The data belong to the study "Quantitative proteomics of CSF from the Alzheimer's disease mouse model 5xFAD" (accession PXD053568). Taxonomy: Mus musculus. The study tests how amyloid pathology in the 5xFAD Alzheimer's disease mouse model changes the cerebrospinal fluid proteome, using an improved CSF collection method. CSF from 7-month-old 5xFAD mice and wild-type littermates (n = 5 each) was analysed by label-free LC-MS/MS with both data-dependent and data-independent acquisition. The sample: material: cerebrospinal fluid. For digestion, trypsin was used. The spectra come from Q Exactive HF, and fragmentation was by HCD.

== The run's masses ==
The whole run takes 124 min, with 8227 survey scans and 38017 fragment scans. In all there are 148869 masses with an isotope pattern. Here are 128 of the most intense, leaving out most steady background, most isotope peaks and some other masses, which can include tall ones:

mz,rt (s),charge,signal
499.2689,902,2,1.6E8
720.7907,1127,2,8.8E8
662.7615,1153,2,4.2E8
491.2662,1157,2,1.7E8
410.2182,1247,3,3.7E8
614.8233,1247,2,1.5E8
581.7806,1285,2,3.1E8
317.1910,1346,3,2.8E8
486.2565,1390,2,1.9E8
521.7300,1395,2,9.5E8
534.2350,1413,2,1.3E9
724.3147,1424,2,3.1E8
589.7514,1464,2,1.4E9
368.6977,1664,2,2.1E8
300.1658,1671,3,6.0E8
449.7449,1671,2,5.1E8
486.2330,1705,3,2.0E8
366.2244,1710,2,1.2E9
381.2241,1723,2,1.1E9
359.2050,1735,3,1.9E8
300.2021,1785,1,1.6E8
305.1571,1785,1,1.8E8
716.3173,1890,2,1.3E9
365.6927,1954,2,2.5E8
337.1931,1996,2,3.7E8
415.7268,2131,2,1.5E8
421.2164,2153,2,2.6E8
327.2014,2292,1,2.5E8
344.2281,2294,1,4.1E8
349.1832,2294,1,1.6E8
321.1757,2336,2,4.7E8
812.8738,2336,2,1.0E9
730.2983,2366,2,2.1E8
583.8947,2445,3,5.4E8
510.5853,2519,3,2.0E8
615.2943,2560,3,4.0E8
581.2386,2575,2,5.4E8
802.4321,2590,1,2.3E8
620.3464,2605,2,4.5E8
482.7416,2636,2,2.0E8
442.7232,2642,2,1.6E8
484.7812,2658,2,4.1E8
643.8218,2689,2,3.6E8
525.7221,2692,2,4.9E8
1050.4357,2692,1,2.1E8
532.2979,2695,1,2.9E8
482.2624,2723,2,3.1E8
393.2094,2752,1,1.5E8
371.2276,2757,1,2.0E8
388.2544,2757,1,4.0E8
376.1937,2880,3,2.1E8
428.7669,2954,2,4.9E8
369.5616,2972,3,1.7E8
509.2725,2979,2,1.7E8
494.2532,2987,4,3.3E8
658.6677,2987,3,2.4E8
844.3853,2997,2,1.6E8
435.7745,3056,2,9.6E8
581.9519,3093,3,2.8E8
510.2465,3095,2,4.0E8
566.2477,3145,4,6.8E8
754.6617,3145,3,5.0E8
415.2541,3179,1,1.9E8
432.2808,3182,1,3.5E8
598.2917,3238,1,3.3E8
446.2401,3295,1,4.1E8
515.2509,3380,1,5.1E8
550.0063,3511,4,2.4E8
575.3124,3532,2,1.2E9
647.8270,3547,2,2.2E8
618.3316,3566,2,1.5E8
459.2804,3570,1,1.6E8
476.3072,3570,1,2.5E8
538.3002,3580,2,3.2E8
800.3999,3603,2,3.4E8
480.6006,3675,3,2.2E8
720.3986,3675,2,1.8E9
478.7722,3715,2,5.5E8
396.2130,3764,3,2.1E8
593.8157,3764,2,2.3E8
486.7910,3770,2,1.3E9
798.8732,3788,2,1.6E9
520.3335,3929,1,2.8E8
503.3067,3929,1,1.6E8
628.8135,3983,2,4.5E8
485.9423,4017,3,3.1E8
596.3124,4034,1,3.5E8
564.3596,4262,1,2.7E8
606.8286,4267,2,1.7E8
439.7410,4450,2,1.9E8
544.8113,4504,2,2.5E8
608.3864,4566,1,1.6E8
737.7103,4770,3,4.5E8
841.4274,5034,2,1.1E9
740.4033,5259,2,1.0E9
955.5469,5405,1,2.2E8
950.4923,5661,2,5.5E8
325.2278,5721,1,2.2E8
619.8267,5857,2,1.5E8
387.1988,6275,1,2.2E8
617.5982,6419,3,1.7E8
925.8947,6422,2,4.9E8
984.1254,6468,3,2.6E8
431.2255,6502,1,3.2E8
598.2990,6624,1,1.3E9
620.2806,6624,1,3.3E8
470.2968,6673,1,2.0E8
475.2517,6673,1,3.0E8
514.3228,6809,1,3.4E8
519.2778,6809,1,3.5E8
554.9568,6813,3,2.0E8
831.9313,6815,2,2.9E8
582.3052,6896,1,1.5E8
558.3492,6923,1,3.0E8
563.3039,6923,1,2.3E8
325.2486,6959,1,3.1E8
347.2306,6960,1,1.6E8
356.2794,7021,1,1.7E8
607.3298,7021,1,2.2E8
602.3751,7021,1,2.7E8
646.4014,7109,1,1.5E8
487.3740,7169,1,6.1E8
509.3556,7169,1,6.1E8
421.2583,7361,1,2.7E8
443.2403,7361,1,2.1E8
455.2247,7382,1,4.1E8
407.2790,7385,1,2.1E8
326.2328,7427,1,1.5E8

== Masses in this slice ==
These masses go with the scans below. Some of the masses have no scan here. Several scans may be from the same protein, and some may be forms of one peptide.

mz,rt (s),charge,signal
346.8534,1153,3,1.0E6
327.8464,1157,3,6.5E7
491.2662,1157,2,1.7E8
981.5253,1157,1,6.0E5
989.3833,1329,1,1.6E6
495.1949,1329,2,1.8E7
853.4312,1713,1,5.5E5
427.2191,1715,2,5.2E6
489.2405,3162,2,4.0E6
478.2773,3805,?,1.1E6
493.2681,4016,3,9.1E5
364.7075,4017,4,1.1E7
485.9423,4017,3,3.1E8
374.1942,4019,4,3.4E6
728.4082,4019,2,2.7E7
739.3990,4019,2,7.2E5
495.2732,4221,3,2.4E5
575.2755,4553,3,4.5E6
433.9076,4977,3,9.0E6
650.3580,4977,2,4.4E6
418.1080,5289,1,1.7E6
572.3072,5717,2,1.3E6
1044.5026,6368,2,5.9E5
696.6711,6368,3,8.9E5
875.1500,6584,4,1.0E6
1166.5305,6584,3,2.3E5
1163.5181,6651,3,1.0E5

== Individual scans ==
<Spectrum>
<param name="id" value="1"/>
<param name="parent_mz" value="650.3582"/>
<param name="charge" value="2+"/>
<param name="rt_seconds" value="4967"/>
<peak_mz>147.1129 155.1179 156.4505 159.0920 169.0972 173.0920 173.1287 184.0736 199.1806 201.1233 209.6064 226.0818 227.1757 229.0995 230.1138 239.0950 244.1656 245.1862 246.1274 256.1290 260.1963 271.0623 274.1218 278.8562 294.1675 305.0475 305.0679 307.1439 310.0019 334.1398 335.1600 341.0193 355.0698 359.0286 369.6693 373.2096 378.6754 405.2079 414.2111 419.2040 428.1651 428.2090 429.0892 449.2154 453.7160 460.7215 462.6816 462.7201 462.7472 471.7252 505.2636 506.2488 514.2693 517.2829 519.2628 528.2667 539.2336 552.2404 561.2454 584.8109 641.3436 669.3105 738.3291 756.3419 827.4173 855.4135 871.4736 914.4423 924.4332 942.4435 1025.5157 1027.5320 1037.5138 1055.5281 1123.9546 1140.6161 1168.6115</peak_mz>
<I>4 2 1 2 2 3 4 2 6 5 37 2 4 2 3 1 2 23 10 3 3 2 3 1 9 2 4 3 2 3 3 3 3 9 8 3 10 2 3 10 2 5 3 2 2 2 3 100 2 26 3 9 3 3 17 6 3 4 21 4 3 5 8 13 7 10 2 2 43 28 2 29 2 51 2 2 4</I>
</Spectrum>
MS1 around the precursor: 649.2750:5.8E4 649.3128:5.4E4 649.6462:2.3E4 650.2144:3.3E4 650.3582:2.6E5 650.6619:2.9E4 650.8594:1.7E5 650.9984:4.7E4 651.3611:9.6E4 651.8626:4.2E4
Best match: RHPDYSVSLLL (99%)
Protein: Albumin (Alb, P07724)
Fragment assignments: 173.1287 (SL-28 internal), 201.1233 (SL internal), 227.1757 (y2-18), 245.1862 (y2), 294.1675 (b2), 335.1600 (b5^2), 369.6693 (b6-18^2), 373.2096 (b3-18), 378.6754 (b6^2), 419.2040 (b7-18^2), 428.2090 (b7^2), 462.7201 (b8-18^2), 471.7252 (b8^2), 506.2488 (b4), 519.2628 (b9-18^2), 528.2667 (b9^2), 584.8109 (b10^2), 669.3105 (b5), 738.3291 (b6-18), 756.3419 (b6), 827.4173 (a7), 855.4135 (b7), 914.4423 (a8), 924.4332 (b8-18), 942.4435 (b8), 1027.5320 (a9), 1037.5138 (b9-18), 1055.5281 (b9), 1140.6161 (a10), 1168.6115 (b10)

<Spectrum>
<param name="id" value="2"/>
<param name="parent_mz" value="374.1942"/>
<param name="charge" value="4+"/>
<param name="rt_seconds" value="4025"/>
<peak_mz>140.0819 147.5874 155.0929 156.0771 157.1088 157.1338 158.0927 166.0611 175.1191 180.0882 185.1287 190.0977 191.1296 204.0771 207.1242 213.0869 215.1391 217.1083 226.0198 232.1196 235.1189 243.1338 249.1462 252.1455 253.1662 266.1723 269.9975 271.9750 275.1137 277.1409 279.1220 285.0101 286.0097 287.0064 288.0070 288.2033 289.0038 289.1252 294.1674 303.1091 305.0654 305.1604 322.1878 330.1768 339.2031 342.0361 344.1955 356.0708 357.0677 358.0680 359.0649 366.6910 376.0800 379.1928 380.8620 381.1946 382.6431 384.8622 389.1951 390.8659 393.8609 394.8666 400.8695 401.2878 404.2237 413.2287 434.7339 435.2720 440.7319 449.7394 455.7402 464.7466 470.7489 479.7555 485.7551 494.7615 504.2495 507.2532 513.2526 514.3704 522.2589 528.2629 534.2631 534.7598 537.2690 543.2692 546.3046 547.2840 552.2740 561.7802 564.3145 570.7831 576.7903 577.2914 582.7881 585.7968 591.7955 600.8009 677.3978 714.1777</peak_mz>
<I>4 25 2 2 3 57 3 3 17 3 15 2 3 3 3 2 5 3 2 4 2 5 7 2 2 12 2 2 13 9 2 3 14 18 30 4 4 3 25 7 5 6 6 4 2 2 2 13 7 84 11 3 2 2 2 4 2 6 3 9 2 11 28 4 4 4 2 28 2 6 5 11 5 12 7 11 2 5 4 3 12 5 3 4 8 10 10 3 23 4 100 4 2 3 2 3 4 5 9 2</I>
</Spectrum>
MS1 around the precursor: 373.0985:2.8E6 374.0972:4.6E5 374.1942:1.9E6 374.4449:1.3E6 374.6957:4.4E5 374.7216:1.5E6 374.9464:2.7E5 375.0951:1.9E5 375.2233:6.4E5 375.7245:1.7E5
Best match: none found

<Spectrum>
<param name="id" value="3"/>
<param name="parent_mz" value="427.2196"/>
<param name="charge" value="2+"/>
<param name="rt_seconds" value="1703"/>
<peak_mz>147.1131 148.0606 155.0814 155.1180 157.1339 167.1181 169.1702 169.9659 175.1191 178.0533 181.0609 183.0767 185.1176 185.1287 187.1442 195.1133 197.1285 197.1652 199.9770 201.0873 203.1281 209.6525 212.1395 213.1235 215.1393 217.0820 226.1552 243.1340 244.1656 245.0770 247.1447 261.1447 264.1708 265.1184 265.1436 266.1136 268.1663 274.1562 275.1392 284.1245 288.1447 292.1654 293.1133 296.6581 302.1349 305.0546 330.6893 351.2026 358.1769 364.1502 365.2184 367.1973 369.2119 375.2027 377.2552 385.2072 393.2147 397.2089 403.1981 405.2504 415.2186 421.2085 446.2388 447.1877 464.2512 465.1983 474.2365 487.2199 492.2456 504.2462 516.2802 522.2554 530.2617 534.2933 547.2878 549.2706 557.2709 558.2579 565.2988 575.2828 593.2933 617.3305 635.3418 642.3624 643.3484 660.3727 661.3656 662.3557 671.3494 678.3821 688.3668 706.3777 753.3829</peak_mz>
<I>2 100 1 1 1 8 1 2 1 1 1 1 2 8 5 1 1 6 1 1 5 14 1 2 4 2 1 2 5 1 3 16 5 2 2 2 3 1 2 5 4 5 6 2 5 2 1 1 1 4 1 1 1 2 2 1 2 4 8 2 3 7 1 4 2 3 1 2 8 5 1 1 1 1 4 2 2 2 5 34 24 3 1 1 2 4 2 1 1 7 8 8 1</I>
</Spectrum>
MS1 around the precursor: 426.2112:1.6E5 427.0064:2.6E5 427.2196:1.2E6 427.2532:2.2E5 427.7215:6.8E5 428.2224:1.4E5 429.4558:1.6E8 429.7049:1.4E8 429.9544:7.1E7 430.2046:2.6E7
Best match: KYEATLE (95%)
Protein: Albumin (Alb, P07724)
Fragment assignments: 148.0606 (y1), 183.0767 (EA-18 internal), 187.1442 (TL-28 internal), 197.1285 (TL-18 internal), 201.0873 (EA internal), 215.1393 (TL internal), 243.1340 (y2-18), 261.1447 (y2), 264.1708 (a2), 265.1184 (YE-28 internal), 274.1562 (b2-18), 275.1392 (b2-17), 284.1245 (EAT-18 internal), 288.1447 (b5-18^2), 292.1654 (b2), 293.1133 (YE internal), 302.1349 (EAT internal), 364.1502 (YEA internal), 393.2147 (a3), 403.1981 (b3-18), 415.2186 (y4-18), 421.2085 (b3), 464.2512 (a4), 465.1983 (YEAT internal), 474.2365 (b4-18), 492.2456 (b4), 565.2988 (a5), 575.2828 (b5-18), 593.2933 (b5), 678.3821 (a6), 688.3668 (b6-18), 706.3777 (b6)

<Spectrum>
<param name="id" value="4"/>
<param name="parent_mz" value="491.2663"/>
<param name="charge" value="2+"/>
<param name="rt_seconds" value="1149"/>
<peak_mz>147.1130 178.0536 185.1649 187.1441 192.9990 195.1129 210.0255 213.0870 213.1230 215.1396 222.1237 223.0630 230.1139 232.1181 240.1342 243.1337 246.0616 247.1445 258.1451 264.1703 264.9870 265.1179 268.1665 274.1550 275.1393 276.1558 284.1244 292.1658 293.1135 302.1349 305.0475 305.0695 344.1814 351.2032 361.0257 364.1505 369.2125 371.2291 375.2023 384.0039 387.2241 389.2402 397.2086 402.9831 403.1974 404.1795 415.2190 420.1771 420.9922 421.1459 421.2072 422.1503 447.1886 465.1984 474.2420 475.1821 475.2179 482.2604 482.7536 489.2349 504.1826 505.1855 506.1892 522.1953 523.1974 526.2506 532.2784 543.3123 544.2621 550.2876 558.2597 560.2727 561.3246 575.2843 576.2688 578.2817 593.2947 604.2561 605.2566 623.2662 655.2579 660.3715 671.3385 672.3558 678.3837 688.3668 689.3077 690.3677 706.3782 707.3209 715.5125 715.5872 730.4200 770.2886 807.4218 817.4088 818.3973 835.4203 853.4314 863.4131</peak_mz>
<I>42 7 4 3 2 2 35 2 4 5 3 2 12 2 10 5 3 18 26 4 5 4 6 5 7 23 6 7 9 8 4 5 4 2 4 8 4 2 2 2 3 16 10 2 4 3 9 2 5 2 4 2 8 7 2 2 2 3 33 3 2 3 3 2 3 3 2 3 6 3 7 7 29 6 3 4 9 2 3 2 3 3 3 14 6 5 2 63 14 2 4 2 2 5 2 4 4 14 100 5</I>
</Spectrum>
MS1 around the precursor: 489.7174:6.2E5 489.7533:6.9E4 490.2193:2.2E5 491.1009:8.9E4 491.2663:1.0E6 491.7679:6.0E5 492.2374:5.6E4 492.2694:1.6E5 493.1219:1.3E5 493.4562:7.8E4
Compared with scan 3, this peptide measures about 128.09 Da heavier. Shared peaks include scan 3's b2, b3, b5 and b6. Shifted by that mass: scan 3's y1 to 276.1558 (y2 here), y2 to 389.2402 (y3 here).
Best match: KYEATLEK (99%)
Protein: Albumin (Alb, P07724)
Fragment assignments: 147.1130 (y1), 187.1441 (TL-28 internal), 215.1396 (TL internal), 243.1337 (LE internal), 258.1451 (y2-18), 264.1703 (a2), 265.1179 (YE-28 internal), 274.1550 (b2-18), 275.1393 (b2-17), 276.1558 (y2), 284.1244 (EAT-18 internal), 292.1658 (b2), 293.1135 (YE internal), 302.1349 (EAT internal), 344.1814 (TLE internal), 364.1505 (YEA internal), 371.2291 (y3-18), 389.2402 (y3), 403.1974 (b3-18), 404.1795 (b3-17), 415.2190 (EATL internal), 421.2072 (b3), 465.1984 (YEAT internal), 475.2179 (b4-17), 482.2604 (p-18^2), 482.7536 (p-17^2), 543.3123 (y5-18), 561.3246 (y5), 575.2843 (b5-18), 576.2688 (b5-17), 593.2947 (b5), 672.3558 (y6-18), 678.3837 (a6), 688.3668 (b6-18), 690.3677 (y6), 706.3782 (b6), 807.4218 (a7), 817.4088 (b7-18), 818.3973 (b7-17), 835.4203 (b7), 853.4314 (y7)

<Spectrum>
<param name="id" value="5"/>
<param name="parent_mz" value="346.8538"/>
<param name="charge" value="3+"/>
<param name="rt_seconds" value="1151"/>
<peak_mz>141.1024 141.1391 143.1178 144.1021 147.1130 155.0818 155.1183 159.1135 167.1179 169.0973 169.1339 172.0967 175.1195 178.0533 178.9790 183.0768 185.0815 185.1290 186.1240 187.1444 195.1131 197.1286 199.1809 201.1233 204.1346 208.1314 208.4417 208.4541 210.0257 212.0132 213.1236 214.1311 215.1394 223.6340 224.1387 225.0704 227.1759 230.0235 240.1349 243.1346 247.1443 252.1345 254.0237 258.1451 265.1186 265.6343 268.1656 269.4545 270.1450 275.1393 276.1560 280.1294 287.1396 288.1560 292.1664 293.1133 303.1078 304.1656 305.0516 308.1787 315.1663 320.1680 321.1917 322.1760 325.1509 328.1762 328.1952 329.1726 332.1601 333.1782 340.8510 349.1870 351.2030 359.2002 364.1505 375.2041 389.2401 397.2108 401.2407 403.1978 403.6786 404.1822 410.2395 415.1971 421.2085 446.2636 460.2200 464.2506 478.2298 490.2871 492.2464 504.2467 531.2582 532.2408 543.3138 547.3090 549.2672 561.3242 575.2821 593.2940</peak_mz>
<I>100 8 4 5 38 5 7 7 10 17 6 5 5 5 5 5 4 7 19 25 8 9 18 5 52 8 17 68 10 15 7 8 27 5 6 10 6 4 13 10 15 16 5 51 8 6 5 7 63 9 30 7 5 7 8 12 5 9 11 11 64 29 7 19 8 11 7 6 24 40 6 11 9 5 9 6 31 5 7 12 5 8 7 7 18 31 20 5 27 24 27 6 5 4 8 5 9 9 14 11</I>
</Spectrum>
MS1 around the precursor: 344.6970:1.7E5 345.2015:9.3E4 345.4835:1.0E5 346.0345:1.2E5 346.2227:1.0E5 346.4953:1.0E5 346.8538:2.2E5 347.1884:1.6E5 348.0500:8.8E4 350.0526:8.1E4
Against scan 4, this peptide measures about 57.02 Da heavier. Shared peaks include scan 4's y1, y2, y3 and y5. Shifted by that mass: that scan's b2 to 349.1870, b3 to 478.2298.
Best match: [Carbamidomethyl]-KYEATLEK (55%); K[Carbamidomethyl]YEATLEK (20%); another sequence or form (25%)
The fragments leave the site open.
Protein: Albumin (Alb, P07724), if the peptide is right
Fragment assignments (first sequence): 147.1130 (y1), 186.1240 (b1), 258.1451 (y2-18), 275.1393 (b4^2), 276.1560 (y2), 321.1917 (a2), 332.1601 (b2-17), 340.8510 (p-18^3), 349.1870 (b2), 364.1505 (YEA internal), 389.2401 (y3), 460.2200 (b3-18), 478.2298 (b3), 490.2871 (y4), 531.2582 (b4-18), 532.2408 (b4-17), 543.3138 (y5-18), 549.2672 (b4), 561.3242 (y5)

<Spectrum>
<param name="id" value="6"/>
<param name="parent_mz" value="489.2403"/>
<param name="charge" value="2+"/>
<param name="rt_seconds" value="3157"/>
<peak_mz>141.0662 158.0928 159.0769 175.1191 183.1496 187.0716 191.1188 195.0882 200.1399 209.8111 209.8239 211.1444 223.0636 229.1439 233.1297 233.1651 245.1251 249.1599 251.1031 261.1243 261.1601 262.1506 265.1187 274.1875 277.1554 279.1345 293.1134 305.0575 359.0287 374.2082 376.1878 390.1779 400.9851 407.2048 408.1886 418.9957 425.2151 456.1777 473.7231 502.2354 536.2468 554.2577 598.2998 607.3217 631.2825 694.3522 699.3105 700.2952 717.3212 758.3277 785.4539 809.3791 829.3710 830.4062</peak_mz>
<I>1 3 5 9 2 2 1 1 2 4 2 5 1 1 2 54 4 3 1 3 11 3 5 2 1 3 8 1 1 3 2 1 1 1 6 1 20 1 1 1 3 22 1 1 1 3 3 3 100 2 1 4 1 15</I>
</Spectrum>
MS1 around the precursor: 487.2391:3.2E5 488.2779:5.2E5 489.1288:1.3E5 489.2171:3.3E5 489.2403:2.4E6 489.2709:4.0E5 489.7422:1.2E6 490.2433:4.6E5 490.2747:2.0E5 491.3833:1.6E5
Best match: FIYEYSR (50%); FLYEYSR (50%)
I/L variants: identical fragment masses.
Protein: Albumin (Alb, P07724) (or a close relative)
Fragment assignments (first sequence): 158.0928 (y1-17), 175.1191 (y1), 233.1651 (a2), 245.1251 (y2-17), 249.1599 (IY-28 internal), 251.1031 (YS internal), 261.1601 (b2), 262.1506 (y2), 265.1187 (YE-28 internal), 277.1554 (IY internal), 293.1134 (YE internal), 407.2048 (y3-18), 408.1886 (y3-17), 425.2151 (y3), 456.1777 (YEY internal), 536.2468 (y4-18), 554.2577 (y4), 699.3105 (y5-18), 700.2952 (y5-17), 717.3212 (y5), 830.4062 (y6)

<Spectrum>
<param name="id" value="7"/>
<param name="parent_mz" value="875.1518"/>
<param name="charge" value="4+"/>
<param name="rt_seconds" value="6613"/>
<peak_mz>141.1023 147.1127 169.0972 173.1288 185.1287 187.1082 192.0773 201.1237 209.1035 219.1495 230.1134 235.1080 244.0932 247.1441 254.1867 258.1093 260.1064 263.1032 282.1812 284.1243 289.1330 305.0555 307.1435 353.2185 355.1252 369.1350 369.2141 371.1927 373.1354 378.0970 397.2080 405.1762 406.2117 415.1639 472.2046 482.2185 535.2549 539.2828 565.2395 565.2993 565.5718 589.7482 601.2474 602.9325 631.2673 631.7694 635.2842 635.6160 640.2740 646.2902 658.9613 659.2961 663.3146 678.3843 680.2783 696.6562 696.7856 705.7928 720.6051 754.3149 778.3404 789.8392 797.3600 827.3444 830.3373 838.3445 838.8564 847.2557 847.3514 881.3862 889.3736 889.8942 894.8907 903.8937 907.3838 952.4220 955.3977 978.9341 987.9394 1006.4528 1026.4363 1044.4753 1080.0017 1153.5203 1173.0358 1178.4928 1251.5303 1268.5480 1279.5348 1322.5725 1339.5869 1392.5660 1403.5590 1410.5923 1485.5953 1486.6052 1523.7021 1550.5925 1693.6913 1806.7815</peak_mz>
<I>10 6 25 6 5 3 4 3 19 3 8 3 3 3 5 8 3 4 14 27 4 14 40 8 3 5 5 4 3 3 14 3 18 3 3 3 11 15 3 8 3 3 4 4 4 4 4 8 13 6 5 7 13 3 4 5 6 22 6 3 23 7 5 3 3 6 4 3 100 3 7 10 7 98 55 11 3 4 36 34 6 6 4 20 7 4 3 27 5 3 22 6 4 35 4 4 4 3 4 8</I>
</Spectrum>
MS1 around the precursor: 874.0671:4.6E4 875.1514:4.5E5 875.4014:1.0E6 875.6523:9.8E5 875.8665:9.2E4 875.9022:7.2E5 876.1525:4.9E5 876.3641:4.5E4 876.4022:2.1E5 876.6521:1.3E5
Best match: AHC[Carbamidomethyl]LSEVEHDTMPADLPAIAADFVEDQEVC[Carbamidomethyl]K (99%)
Protein: Albumin (Alb, P07724)
Fragment assignments: 141.1023 (PA-28 internal), 147.1127 (y1), 169.0972 (PA internal), 173.1288 (LS-28 internal), 185.1287 (AI internal), 201.1237 (LS internal), 209.1035 (b2), 219.1495 (FV-28 internal), 230.1134 (QE-28 internal), 235.1080 (DF-28 internal), 244.0932 (DQ internal), 247.1441 (FV internal), 258.1093 (QE internal), 260.1064 (VC[Carbamidomethyl] internal), 263.1032 (DF internal), 282.1812 (LPA internal), 284.1243 (PAD internal), 289.1330 (y2-18), 307.1435 (y2), 353.2185 (PAIA internal), 355.1252 (EDQ-18 internal), 369.1350 (b3), 371.1927 (IAAD internal), 373.1354 (EDQ internal), 397.2080 (PADL internal), 405.1762 (AADF internal), 406.2117 (y3), 415.1639 (MPAD internal), 472.2046 (VEDQ internal), 482.2185 (b4), 535.2549 (y4), 539.2828 (PAIAAD internal), 565.2395 (b15^3), 565.2993 (PADLPA internal), 565.5718 (b15^3 13C), 589.7482 (b10^2), 602.9325 (b16^3), 631.2673 (b11-18^2), 631.7694 (b11-18^2 13C), 635.2842 (b17^3), 635.6160 (b17^3 13C), 640.2740 (b11^2), 646.2902 (y5-17), 658.9613 (b18^3), 659.2961 (b18^3 13C), 663.3146 (y5), 680.2783 (b6-18), 696.6562 (b19^3), 696.7856 (b12-18^2), 705.7928 (b12^2), 754.3149 (b13^2), 778.3404 (y6), 789.8392 (b14^2), 797.3600 (b7), 838.3445 (b15-18^2), 847.3514 (b15^2), 889.3736 (y7-18), 894.8907 (b16-18^2), 903.8937 (b16^2), 907.3838 (y7), 952.4220 (b17^2), 978.9341 (b18-18^2), 987.9394 (b18^2), 1006.4528 (y8), 1044.4753 (b19^2), 1080.0017 (b20^2), 1153.5203 (y9), 1173.0358 (b22^2), 1178.4928 (b10), 1251.5303 (y10-17), 1268.5480 (y10), 1279.5348 (b11), 1339.5869 (y11), 1392.5660 (b12-18), 1410.5923 (b12), 1523.7021 (y13), 1693.6913 (b15), 1806.7815 (b16)

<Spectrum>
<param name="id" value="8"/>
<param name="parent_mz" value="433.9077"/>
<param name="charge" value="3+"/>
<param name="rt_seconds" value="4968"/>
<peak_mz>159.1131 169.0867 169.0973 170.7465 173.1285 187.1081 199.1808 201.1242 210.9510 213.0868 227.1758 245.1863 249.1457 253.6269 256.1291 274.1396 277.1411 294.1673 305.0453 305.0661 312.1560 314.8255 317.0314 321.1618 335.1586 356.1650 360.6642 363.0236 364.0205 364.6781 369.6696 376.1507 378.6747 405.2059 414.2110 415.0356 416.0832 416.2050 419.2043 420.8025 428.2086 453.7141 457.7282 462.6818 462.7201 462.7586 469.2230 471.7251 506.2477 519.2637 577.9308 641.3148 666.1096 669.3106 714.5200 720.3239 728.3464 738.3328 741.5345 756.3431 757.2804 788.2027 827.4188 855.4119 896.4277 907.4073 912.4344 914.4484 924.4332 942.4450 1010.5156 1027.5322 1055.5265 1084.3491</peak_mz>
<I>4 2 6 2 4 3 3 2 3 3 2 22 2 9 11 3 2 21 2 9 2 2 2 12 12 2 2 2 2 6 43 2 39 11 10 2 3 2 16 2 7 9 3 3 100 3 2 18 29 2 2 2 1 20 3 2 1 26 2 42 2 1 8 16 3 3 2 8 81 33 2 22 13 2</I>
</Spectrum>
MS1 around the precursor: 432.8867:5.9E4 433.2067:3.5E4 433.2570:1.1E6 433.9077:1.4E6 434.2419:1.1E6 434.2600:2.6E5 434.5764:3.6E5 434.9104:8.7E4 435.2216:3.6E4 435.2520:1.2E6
Same neutral mass as scan 1, at another charge and at about the same time. The peaks in common include scan 1's b6, b6^2, b7, b7^2, b8, b8^2, b9 and y2.
Best match: RHPDYSVSLLL (99%)
Protein: Albumin (Alb, P07724)
Fragment assignments: 173.1285 (SL-28 internal), 187.1081 (b3-18^2), 201.1242 (SL internal), 213.0868 (PD internal), 227.1758 (y2-18), 245.1863 (y2), 253.6269 (b4^2), 256.1291 (SVS-18 internal), 274.1396 (SVS internal), 277.1411 (b2-17), 294.1673 (b2), 335.1586 (b5^2), 369.6696 (b6-18^2), 376.1507 (PDY internal), 378.6747 (b6^2), 419.2043 (b7-18^2), 428.2086 (b7^2), 462.7201 (b8-18^2), 471.7251 (b8^2), 506.2477 (b4), 519.2637 (b9-18^2), 641.3148 (a5), 669.3106 (b5), 728.3464 (a6), 738.3328 (b6-18), 756.3431 (b6), 827.4188 (a7), 855.4119 (b7), 914.4484 (a8), 924.4332 (b8-18), 942.4450 (b8), 1027.5322 (a9), 1055.5265 (b9)

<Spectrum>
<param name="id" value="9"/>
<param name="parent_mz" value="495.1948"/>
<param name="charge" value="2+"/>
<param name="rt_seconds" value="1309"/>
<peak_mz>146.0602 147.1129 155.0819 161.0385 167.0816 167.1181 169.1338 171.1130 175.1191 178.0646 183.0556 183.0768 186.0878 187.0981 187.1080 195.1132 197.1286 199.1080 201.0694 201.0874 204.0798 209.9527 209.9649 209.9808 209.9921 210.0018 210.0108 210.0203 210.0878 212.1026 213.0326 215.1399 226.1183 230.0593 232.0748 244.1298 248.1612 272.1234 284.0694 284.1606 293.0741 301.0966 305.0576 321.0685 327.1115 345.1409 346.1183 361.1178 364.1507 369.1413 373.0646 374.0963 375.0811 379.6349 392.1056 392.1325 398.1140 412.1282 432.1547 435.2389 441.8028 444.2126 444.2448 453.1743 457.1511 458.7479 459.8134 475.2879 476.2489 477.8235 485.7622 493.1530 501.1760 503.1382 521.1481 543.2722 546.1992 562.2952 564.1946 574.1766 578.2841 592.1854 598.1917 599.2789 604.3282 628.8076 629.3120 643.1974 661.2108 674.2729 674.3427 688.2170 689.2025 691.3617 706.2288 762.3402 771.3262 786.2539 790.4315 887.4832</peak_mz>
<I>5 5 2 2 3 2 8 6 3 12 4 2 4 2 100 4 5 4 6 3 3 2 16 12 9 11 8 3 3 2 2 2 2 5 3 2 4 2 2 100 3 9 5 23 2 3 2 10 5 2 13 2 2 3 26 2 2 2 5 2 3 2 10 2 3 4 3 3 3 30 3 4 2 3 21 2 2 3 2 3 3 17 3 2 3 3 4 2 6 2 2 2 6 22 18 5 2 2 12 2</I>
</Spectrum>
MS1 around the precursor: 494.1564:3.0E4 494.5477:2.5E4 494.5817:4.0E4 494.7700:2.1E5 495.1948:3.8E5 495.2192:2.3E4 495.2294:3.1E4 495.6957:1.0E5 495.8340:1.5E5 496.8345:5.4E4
Best match: C[Carbamidomethyl]C[Carbamidomethyl]AEANPPA (99%)
Protein: Albumin (Alb, P07724)
Fragment assignments: 167.1181 (PP-28 internal), 183.0768 (AE-18 internal), 186.0878 (AN internal), 187.1080 (y2), 195.1132 (PP internal), 201.0874 (AE internal), 204.0798 (C[Carbamidomethyl]A-28 internal), 212.1026 (NP internal), 232.0748 (C[Carbamidomethyl]A internal), 272.1234 (AEA internal), 284.1606 (y3), 293.0741 (a2), 321.0685 (b2), 361.1178 (C[Carbamidomethyl]AE internal), 374.0963 (b3-18), 392.1056 (b3), 432.1547 (C[Carbamidomethyl]AEA internal), 493.1530 (a4), 503.1382 (b4-18), 521.1481 (b4), 564.1946 (a5), 574.1766 (b5-18), 592.1854 (b5), 688.2170 (b6-18), 689.2025 (b6-17), 706.2288 (b6), 786.2539 (b7-17)

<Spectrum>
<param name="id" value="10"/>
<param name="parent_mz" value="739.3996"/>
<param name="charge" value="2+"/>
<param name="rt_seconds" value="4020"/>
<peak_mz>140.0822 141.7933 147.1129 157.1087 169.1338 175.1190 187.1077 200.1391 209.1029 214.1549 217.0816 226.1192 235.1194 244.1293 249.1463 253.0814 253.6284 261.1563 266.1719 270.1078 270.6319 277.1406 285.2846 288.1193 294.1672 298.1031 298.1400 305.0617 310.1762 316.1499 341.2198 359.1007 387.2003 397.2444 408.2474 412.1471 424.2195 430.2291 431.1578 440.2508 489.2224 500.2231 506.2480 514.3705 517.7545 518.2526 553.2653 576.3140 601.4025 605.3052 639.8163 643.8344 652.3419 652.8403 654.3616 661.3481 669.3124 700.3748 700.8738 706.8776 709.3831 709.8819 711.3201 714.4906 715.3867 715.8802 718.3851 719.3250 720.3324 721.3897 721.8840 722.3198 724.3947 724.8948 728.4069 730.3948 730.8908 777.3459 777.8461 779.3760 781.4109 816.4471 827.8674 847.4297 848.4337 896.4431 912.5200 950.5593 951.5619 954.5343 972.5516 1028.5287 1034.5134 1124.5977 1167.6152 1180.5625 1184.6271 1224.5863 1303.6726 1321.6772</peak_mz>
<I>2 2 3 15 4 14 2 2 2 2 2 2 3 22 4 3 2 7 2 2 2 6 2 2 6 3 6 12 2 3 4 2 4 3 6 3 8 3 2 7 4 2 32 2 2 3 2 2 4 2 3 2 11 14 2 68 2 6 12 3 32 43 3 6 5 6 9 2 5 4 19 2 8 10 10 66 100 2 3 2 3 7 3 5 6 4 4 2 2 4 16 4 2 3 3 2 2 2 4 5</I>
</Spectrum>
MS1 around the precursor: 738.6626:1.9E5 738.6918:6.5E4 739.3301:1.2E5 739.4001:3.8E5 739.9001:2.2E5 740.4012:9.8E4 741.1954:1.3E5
Best match: no reliable match

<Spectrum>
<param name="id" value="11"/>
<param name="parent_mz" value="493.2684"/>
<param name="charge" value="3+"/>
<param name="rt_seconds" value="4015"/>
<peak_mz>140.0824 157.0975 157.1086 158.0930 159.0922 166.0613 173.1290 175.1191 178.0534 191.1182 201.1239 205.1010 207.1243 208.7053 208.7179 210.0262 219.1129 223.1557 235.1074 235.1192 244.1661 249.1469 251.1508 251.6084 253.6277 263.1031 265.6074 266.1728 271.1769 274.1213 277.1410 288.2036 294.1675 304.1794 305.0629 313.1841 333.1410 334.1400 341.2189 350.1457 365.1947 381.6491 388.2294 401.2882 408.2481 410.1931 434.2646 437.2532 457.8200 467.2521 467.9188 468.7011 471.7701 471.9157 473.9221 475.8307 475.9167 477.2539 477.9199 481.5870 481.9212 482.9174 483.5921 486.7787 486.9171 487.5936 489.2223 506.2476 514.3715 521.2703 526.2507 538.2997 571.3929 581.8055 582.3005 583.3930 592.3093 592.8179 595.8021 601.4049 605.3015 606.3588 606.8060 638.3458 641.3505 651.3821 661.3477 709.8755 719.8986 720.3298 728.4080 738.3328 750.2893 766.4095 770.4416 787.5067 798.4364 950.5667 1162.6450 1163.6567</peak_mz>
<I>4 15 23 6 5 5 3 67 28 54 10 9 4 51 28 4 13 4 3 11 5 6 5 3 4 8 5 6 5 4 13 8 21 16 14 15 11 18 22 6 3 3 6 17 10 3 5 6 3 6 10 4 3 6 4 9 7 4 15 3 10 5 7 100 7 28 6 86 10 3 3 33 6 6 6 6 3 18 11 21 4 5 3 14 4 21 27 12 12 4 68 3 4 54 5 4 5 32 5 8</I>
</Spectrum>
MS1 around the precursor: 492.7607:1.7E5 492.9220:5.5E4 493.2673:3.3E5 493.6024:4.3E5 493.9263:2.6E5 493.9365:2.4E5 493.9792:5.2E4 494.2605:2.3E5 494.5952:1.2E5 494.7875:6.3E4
Best match: unassigned

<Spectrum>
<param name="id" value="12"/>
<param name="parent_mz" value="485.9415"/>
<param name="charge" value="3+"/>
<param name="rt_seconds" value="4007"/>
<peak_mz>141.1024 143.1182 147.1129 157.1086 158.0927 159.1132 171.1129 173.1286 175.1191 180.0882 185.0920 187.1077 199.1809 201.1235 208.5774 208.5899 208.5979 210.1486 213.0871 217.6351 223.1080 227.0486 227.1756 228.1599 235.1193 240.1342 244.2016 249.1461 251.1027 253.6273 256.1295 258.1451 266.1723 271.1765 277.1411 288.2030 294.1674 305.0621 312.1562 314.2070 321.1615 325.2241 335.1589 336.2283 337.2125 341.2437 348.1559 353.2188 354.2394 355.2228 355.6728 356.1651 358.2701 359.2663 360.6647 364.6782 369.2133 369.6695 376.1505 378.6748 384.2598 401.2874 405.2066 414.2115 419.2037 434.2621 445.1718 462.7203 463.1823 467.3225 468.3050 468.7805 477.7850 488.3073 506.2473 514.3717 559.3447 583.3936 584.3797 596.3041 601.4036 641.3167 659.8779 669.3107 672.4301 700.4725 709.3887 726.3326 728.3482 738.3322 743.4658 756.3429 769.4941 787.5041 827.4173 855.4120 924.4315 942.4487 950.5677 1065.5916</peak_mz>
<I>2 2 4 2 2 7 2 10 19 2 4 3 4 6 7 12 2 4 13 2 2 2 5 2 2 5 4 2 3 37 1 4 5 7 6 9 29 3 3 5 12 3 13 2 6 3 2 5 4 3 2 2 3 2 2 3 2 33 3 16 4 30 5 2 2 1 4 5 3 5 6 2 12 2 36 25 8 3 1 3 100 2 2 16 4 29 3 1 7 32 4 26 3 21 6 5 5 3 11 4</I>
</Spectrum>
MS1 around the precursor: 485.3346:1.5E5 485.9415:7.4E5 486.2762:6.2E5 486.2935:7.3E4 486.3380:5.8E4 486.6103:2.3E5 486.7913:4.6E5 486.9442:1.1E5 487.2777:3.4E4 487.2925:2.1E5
Against scan 1, this peptide measures about 156.10 Da heavier. The peaks in common include that scan's b2, b4, b5, b5^2, b6, b6^2, b7 and b8. Shifted by that mass: scan 1's y2 to 401.2874 (y3 here).
Best match: RHPDYSVSLLLR (99%)
Protein: Albumin (Alb, P07724)
Fragment assignments: 157.1086 (y1-18), 158.0927 (y1-17), 173.1286 (SL-28 internal), 175.1191 (y1), 185.0920 (PD-28 internal), 187.1077 (b3-18^2), 199.1809 (LL-28 internal), 201.1235 (SL internal), 213.0871 (PD internal), 223.1080 (YS-28 internal), 227.1756 (LL internal), 235.1193 (HP internal), 251.1027 (YS internal), 253.6273 (b4^2), 266.1723 (a2), 271.1765 (y2-17), 277.1411 (b2-17), 288.2030 (y2), 294.1674 (b2), 314.2070 (SLL internal), 335.1589 (b5^2), 369.6695 (b6-18^2), 376.1505 (PDY internal), 378.6748 (b6^2), 384.2598 (y3-17), 401.2874 (y3), 419.2037 (b7-18^2), 462.7203 (b8-18^2), 463.1823 (PDYS internal), 506.2473 (b4), 514.3717 (y4), 583.3936 (y5-18), 584.3797 (y5-17), 601.4036 (y5), 641.3167 (a5), 669.3107 (b5), 700.4725 (y6), 728.3482 (a6), 738.3322 (b6-18), 756.3429 (b6), 769.4941 (y7-18), 787.5041 (y7), 827.4173 (a7), 855.4120 (b7), 924.4315 (b8-18), 942.4487 (b8), 950.5677 (y8), 1065.5916 (y9)

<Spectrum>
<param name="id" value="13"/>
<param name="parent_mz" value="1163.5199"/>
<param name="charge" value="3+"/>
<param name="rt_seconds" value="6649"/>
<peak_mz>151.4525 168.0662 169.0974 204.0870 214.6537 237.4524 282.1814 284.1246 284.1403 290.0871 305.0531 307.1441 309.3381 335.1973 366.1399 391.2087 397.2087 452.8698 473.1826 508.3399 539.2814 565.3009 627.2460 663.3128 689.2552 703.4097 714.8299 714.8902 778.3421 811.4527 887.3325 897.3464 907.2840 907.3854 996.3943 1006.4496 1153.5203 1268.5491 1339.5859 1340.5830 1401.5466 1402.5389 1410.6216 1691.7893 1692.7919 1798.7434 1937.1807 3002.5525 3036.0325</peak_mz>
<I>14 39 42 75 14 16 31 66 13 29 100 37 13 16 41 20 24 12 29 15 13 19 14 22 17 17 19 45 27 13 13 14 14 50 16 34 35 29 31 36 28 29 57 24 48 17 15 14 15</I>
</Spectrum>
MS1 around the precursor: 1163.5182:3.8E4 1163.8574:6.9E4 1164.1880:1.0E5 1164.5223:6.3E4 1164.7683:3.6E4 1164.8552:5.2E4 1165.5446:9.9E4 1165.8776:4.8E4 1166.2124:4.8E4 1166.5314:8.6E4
Best match: AHC[Trioxidation]LSEVEHDTMPADLPAIAADFVEDQEVC[Carbamidomethyl]K (35%); another sequence or form (65%)
Protein: Albumin (Alb, P07724), if the peptide is right
Fragment assignments: 282.1814 (LPA internal), 284.1246 (PAD internal), 307.1441 (y2), 397.2087 (PADL internal), 473.1826 (b4), 539.2814 (PAIAAD internal), 565.3009 (PADLPA internal), 663.3128 (y5), 689.2552 (b6), 778.3421 (y6), 907.3854 (y7), 1006.4496 (y8), 1153.5203 (y9), 1268.5491 (y10), 1339.5859 (y11), 1340.5830 (y11 13C), 1401.5466 (b12), 1402.5389 (b12 13C), 1410.6216 (y12), 1691.7893 (y15), 1692.7919 (y15 13C)

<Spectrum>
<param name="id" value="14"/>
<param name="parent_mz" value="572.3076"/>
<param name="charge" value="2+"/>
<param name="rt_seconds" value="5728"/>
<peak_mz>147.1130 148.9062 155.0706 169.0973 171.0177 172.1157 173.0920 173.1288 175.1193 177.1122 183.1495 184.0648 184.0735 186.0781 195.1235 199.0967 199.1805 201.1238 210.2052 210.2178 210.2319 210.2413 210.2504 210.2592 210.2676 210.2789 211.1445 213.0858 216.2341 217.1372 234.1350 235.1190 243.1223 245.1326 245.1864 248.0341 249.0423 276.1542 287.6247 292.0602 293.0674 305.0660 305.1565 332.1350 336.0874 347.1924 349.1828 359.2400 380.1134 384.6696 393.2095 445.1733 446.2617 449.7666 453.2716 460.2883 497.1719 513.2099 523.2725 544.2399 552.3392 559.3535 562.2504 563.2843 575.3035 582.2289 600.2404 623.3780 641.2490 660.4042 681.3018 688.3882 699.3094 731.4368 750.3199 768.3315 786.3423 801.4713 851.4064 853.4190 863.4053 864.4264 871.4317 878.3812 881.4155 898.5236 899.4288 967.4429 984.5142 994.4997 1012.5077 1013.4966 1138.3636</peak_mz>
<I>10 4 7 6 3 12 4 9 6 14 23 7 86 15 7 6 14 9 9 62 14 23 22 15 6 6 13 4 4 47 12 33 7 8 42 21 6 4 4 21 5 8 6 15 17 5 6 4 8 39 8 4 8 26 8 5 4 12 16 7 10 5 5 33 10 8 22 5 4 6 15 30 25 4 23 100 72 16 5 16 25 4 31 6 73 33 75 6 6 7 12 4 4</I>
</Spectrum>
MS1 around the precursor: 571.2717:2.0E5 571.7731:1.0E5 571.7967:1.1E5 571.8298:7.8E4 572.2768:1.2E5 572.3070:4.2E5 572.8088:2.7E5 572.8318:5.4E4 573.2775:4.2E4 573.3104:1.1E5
Compared with scan 8, the neutral mass is about 156.10 Da lighter. The peaks in common include that scan's y2. Shifted by that mass: that scan's b5 to 513.2099 (b4 here), b6 to 600.2404 (b5 here), b7 to 699.3094 (b6 here), b8 to 786.3423 (b7 here), b9 to 899.4288 (b8 here).
Best match: HPDYSVSLLL (99%)
Protein: Albumin (Alb, P07724)
Fragment assignments: 235.1190 (b2), 245.1864 (y2), 332.1350 (b3-18), 384.6696 (b7-18^2), 513.2099 (b4), 562.2504 (PDYSV internal), 582.2289 (b5-18), 600.2404 (b5), 681.3018 (b6-18), 699.3094 (b6), 768.3315 (b7-18), 786.3423 (b7), 871.4317 (a8), 881.4155 (b8-18), 899.4288 (b8), 984.5142 (a9), 994.4997 (b9-18), 1012.5077 (b9)

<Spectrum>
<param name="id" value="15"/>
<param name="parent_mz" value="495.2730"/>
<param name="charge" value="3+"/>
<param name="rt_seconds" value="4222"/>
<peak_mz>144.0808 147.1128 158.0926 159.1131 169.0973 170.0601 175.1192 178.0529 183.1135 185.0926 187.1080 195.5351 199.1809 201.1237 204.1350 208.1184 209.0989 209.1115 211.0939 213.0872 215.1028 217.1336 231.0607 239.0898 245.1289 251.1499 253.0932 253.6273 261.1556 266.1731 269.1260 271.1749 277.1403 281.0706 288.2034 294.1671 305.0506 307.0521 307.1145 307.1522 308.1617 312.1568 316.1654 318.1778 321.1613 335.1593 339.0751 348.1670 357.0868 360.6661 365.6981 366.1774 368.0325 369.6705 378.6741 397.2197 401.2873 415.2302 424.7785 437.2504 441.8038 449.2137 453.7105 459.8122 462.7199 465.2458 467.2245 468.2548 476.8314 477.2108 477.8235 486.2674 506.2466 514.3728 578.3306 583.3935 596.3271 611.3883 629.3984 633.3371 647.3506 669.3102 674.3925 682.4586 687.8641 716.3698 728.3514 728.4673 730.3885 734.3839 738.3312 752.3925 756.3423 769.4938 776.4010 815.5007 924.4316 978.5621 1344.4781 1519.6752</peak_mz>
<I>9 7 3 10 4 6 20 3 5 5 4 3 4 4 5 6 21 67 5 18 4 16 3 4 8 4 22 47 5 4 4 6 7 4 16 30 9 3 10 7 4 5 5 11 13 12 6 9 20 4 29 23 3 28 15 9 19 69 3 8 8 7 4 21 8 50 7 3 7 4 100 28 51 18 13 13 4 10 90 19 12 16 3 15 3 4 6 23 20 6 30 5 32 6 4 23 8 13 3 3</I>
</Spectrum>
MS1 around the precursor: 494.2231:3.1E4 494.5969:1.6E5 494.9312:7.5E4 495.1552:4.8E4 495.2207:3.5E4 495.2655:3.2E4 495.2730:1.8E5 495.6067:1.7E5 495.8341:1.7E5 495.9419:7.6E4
Against scan 12, this peptide measures about 27.99 Da heavier. The peaks in common include that scan's b5, b5^2, b6, b6^2, y1, y2, y3 and y4. Moved by the same mass: that scan's y5 to 629.3984, y6 to 728.4673, y7 to 815.5007, y8 to 978.5621.
Best match: RHPDYSVS[Formyl]LLLR (90%)
Protein: Albumin (Alb, P07724)
Fragment assignments: 158.0926 (y1-17), 175.1192 (y1), 187.1080 (b3-18^2), 253.6273 (b4^2), 266.1731 (a2), 271.1749 (y2-17), 277.1403 (b2-17), 288.2034 (y2), 294.1671 (b2), 335.1593 (b5^2), 369.6705 (b6-18^2), 378.6741 (b6^2), 401.2873 (y3), 477.2108 (b8-17^2), 506.2466 (b4), 514.3728 (y4), 611.3883 (y5-18), 629.3984 (y5), 669.3102 (b5), 728.3514 (a6), 728.4673 (y6), 738.3312 (b6-18), 756.3423 (b6), 815.5007 (y7), 978.5621 (y8)

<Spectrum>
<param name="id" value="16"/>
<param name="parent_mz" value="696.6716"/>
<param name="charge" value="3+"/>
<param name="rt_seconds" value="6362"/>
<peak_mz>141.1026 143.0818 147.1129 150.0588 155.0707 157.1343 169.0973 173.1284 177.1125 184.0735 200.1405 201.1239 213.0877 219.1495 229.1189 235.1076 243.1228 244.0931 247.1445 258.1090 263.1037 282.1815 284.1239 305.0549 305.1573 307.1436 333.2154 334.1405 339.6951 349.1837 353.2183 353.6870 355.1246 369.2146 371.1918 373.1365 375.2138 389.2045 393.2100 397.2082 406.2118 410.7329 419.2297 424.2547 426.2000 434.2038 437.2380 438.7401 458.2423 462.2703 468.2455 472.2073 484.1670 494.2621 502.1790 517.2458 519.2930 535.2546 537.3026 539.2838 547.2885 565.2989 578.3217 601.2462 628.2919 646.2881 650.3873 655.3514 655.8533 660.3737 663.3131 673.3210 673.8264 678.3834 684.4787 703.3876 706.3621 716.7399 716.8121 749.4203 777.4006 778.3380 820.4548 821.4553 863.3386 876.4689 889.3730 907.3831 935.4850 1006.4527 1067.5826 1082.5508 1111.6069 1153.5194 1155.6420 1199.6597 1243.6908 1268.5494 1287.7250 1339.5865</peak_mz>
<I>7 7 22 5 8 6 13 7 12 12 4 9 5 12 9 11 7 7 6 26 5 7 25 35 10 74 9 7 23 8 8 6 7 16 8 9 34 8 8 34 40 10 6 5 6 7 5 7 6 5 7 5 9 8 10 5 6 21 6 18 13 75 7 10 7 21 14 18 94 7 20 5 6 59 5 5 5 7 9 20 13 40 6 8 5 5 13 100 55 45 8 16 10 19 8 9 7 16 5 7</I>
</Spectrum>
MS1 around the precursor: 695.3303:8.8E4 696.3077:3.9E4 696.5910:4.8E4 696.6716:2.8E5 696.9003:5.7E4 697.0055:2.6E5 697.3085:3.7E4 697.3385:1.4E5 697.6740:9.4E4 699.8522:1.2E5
Against scan 7, the neutral mass is about 1409.59 Da lighter. Shared peaks include scan 7's y4, y5, y6, y7, y8, y9, y10 and y11.
Best match: PADLPAIAADFVEDQEVC[Carbamidomethyl]K (99%)
Protein: Albumin (Alb, P07724)
Fragment assignments: 141.1026 (a2), 143.0818 (AA internal), 147.1129 (y1), 169.0973 (b2), 201.1239 (DL-28 internal), 219.1495 (FV-28 internal), 229.1189 (DL internal), 235.1076 (DF-28 internal), 244.0931 (DQ internal), 247.1445 (FV internal), 258.1090 (QE internal), 263.1037 (DF internal), 282.1815 (LPA internal), 284.1239 (b3), 307.1436 (y2), 334.1405 (ADF internal), 353.2183 (PAIA internal), 355.1246 (EDQ-18 internal), 369.2146 (a4), 371.1918 (IAAD internal), 373.1365 (EDQ internal), 397.2082 (b4), 406.2118 (y3), 424.2547 (PAIAA internal), 472.2073 (VEDQ internal), 494.2621 (b5), 502.1790 (EDQE internal), 517.2458 (y4-18), 535.2546 (y4), 537.3026 (a6), 539.2838 (PAIAAD internal), 547.2885 (b6-18), 565.2989 (b6), 646.2881 (y5-17), 650.3873 (a7), 660.3737 (b7-18), 663.3131 (y5), 678.3834 (b7), 749.4203 (b8), 778.3380 (y6), 820.4548 (b9), 889.3730 (y7-18), 907.3831 (y7), 935.4850 (b10), 1006.4527 (y8), 1082.5508 (b11), 1153.5194 (y9), 1268.5494 (y10), 1339.5865 (y11)

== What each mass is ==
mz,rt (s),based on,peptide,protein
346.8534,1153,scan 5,[Carbamidomethyl]-KYEATLEK (uncertain),"Alb, if the peptide is right"
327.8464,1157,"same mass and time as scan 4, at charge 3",KYEATLEK,Alb
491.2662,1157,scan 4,KYEATLEK,Alb
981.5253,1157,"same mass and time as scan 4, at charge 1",KYEATLEK,Alb
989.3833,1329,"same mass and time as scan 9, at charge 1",C[Carbamidomethyl]C[Carbamidomethyl]AEANPPA,Alb
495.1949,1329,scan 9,C[Carbamidomethyl]C[Carbamidomethyl]AEANPPA,Alb
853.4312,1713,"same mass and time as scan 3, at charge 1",KYEATLE,Alb
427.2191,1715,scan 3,KYEATLE,Alb
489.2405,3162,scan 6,FIYEYSR (I or L uncertain),Alb (or a close relative)
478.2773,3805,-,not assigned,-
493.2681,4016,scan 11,not assigned,-
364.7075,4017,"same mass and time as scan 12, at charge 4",RHPDYSVSLLLR,Alb
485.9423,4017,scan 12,RHPDYSVSLLLR,Alb
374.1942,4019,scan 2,not assigned,-
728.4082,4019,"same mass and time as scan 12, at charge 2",RHPDYSVSLLLR,Alb
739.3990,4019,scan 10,not assigned,-
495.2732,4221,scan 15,RHPDYSVS[Formyl]LLLR,Alb
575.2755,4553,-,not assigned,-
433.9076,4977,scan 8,RHPDYSVSLLL,Alb
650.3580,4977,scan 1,RHPDYSVSLLL,Alb
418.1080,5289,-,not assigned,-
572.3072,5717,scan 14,HPDYSVSLLL,Alb
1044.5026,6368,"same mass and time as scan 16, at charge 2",PADLPAIAADFVEDQEVC[Carbamidomethyl]K,Alb
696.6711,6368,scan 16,PADLPAIAADFVEDQEVC[Carbamidomethyl]K,Alb
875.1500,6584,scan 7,AHC[Carbamidomethyl]LSEVEHDTMPADLPAIAADFVEDQEVC[Carbamidomethyl]K,Alb
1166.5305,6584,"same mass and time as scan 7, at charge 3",AHC[Carbamidomethyl]LSEVEHDTMPADLPAIAADFVEDQEVC[Carbamidomethyl]K,Alb
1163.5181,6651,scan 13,AHC[Trioxidation]LSEVEHDTMPADLPAIAADFVEDQEVC[Carbamidomethyl]K (only a guess),"Alb, if the peptide is right"

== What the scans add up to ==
- Scans 1, 3, 4, 6, 7, 8, 9, 12, 14, 15 and 16: 9 peptides of Albumin (Alb, P07724). These scans cover residues 311-341, 354-372 and 376-392 of its 608 residues. 1 of the peptides could also come from a close relative. Scans 5 and 13 may belong here too.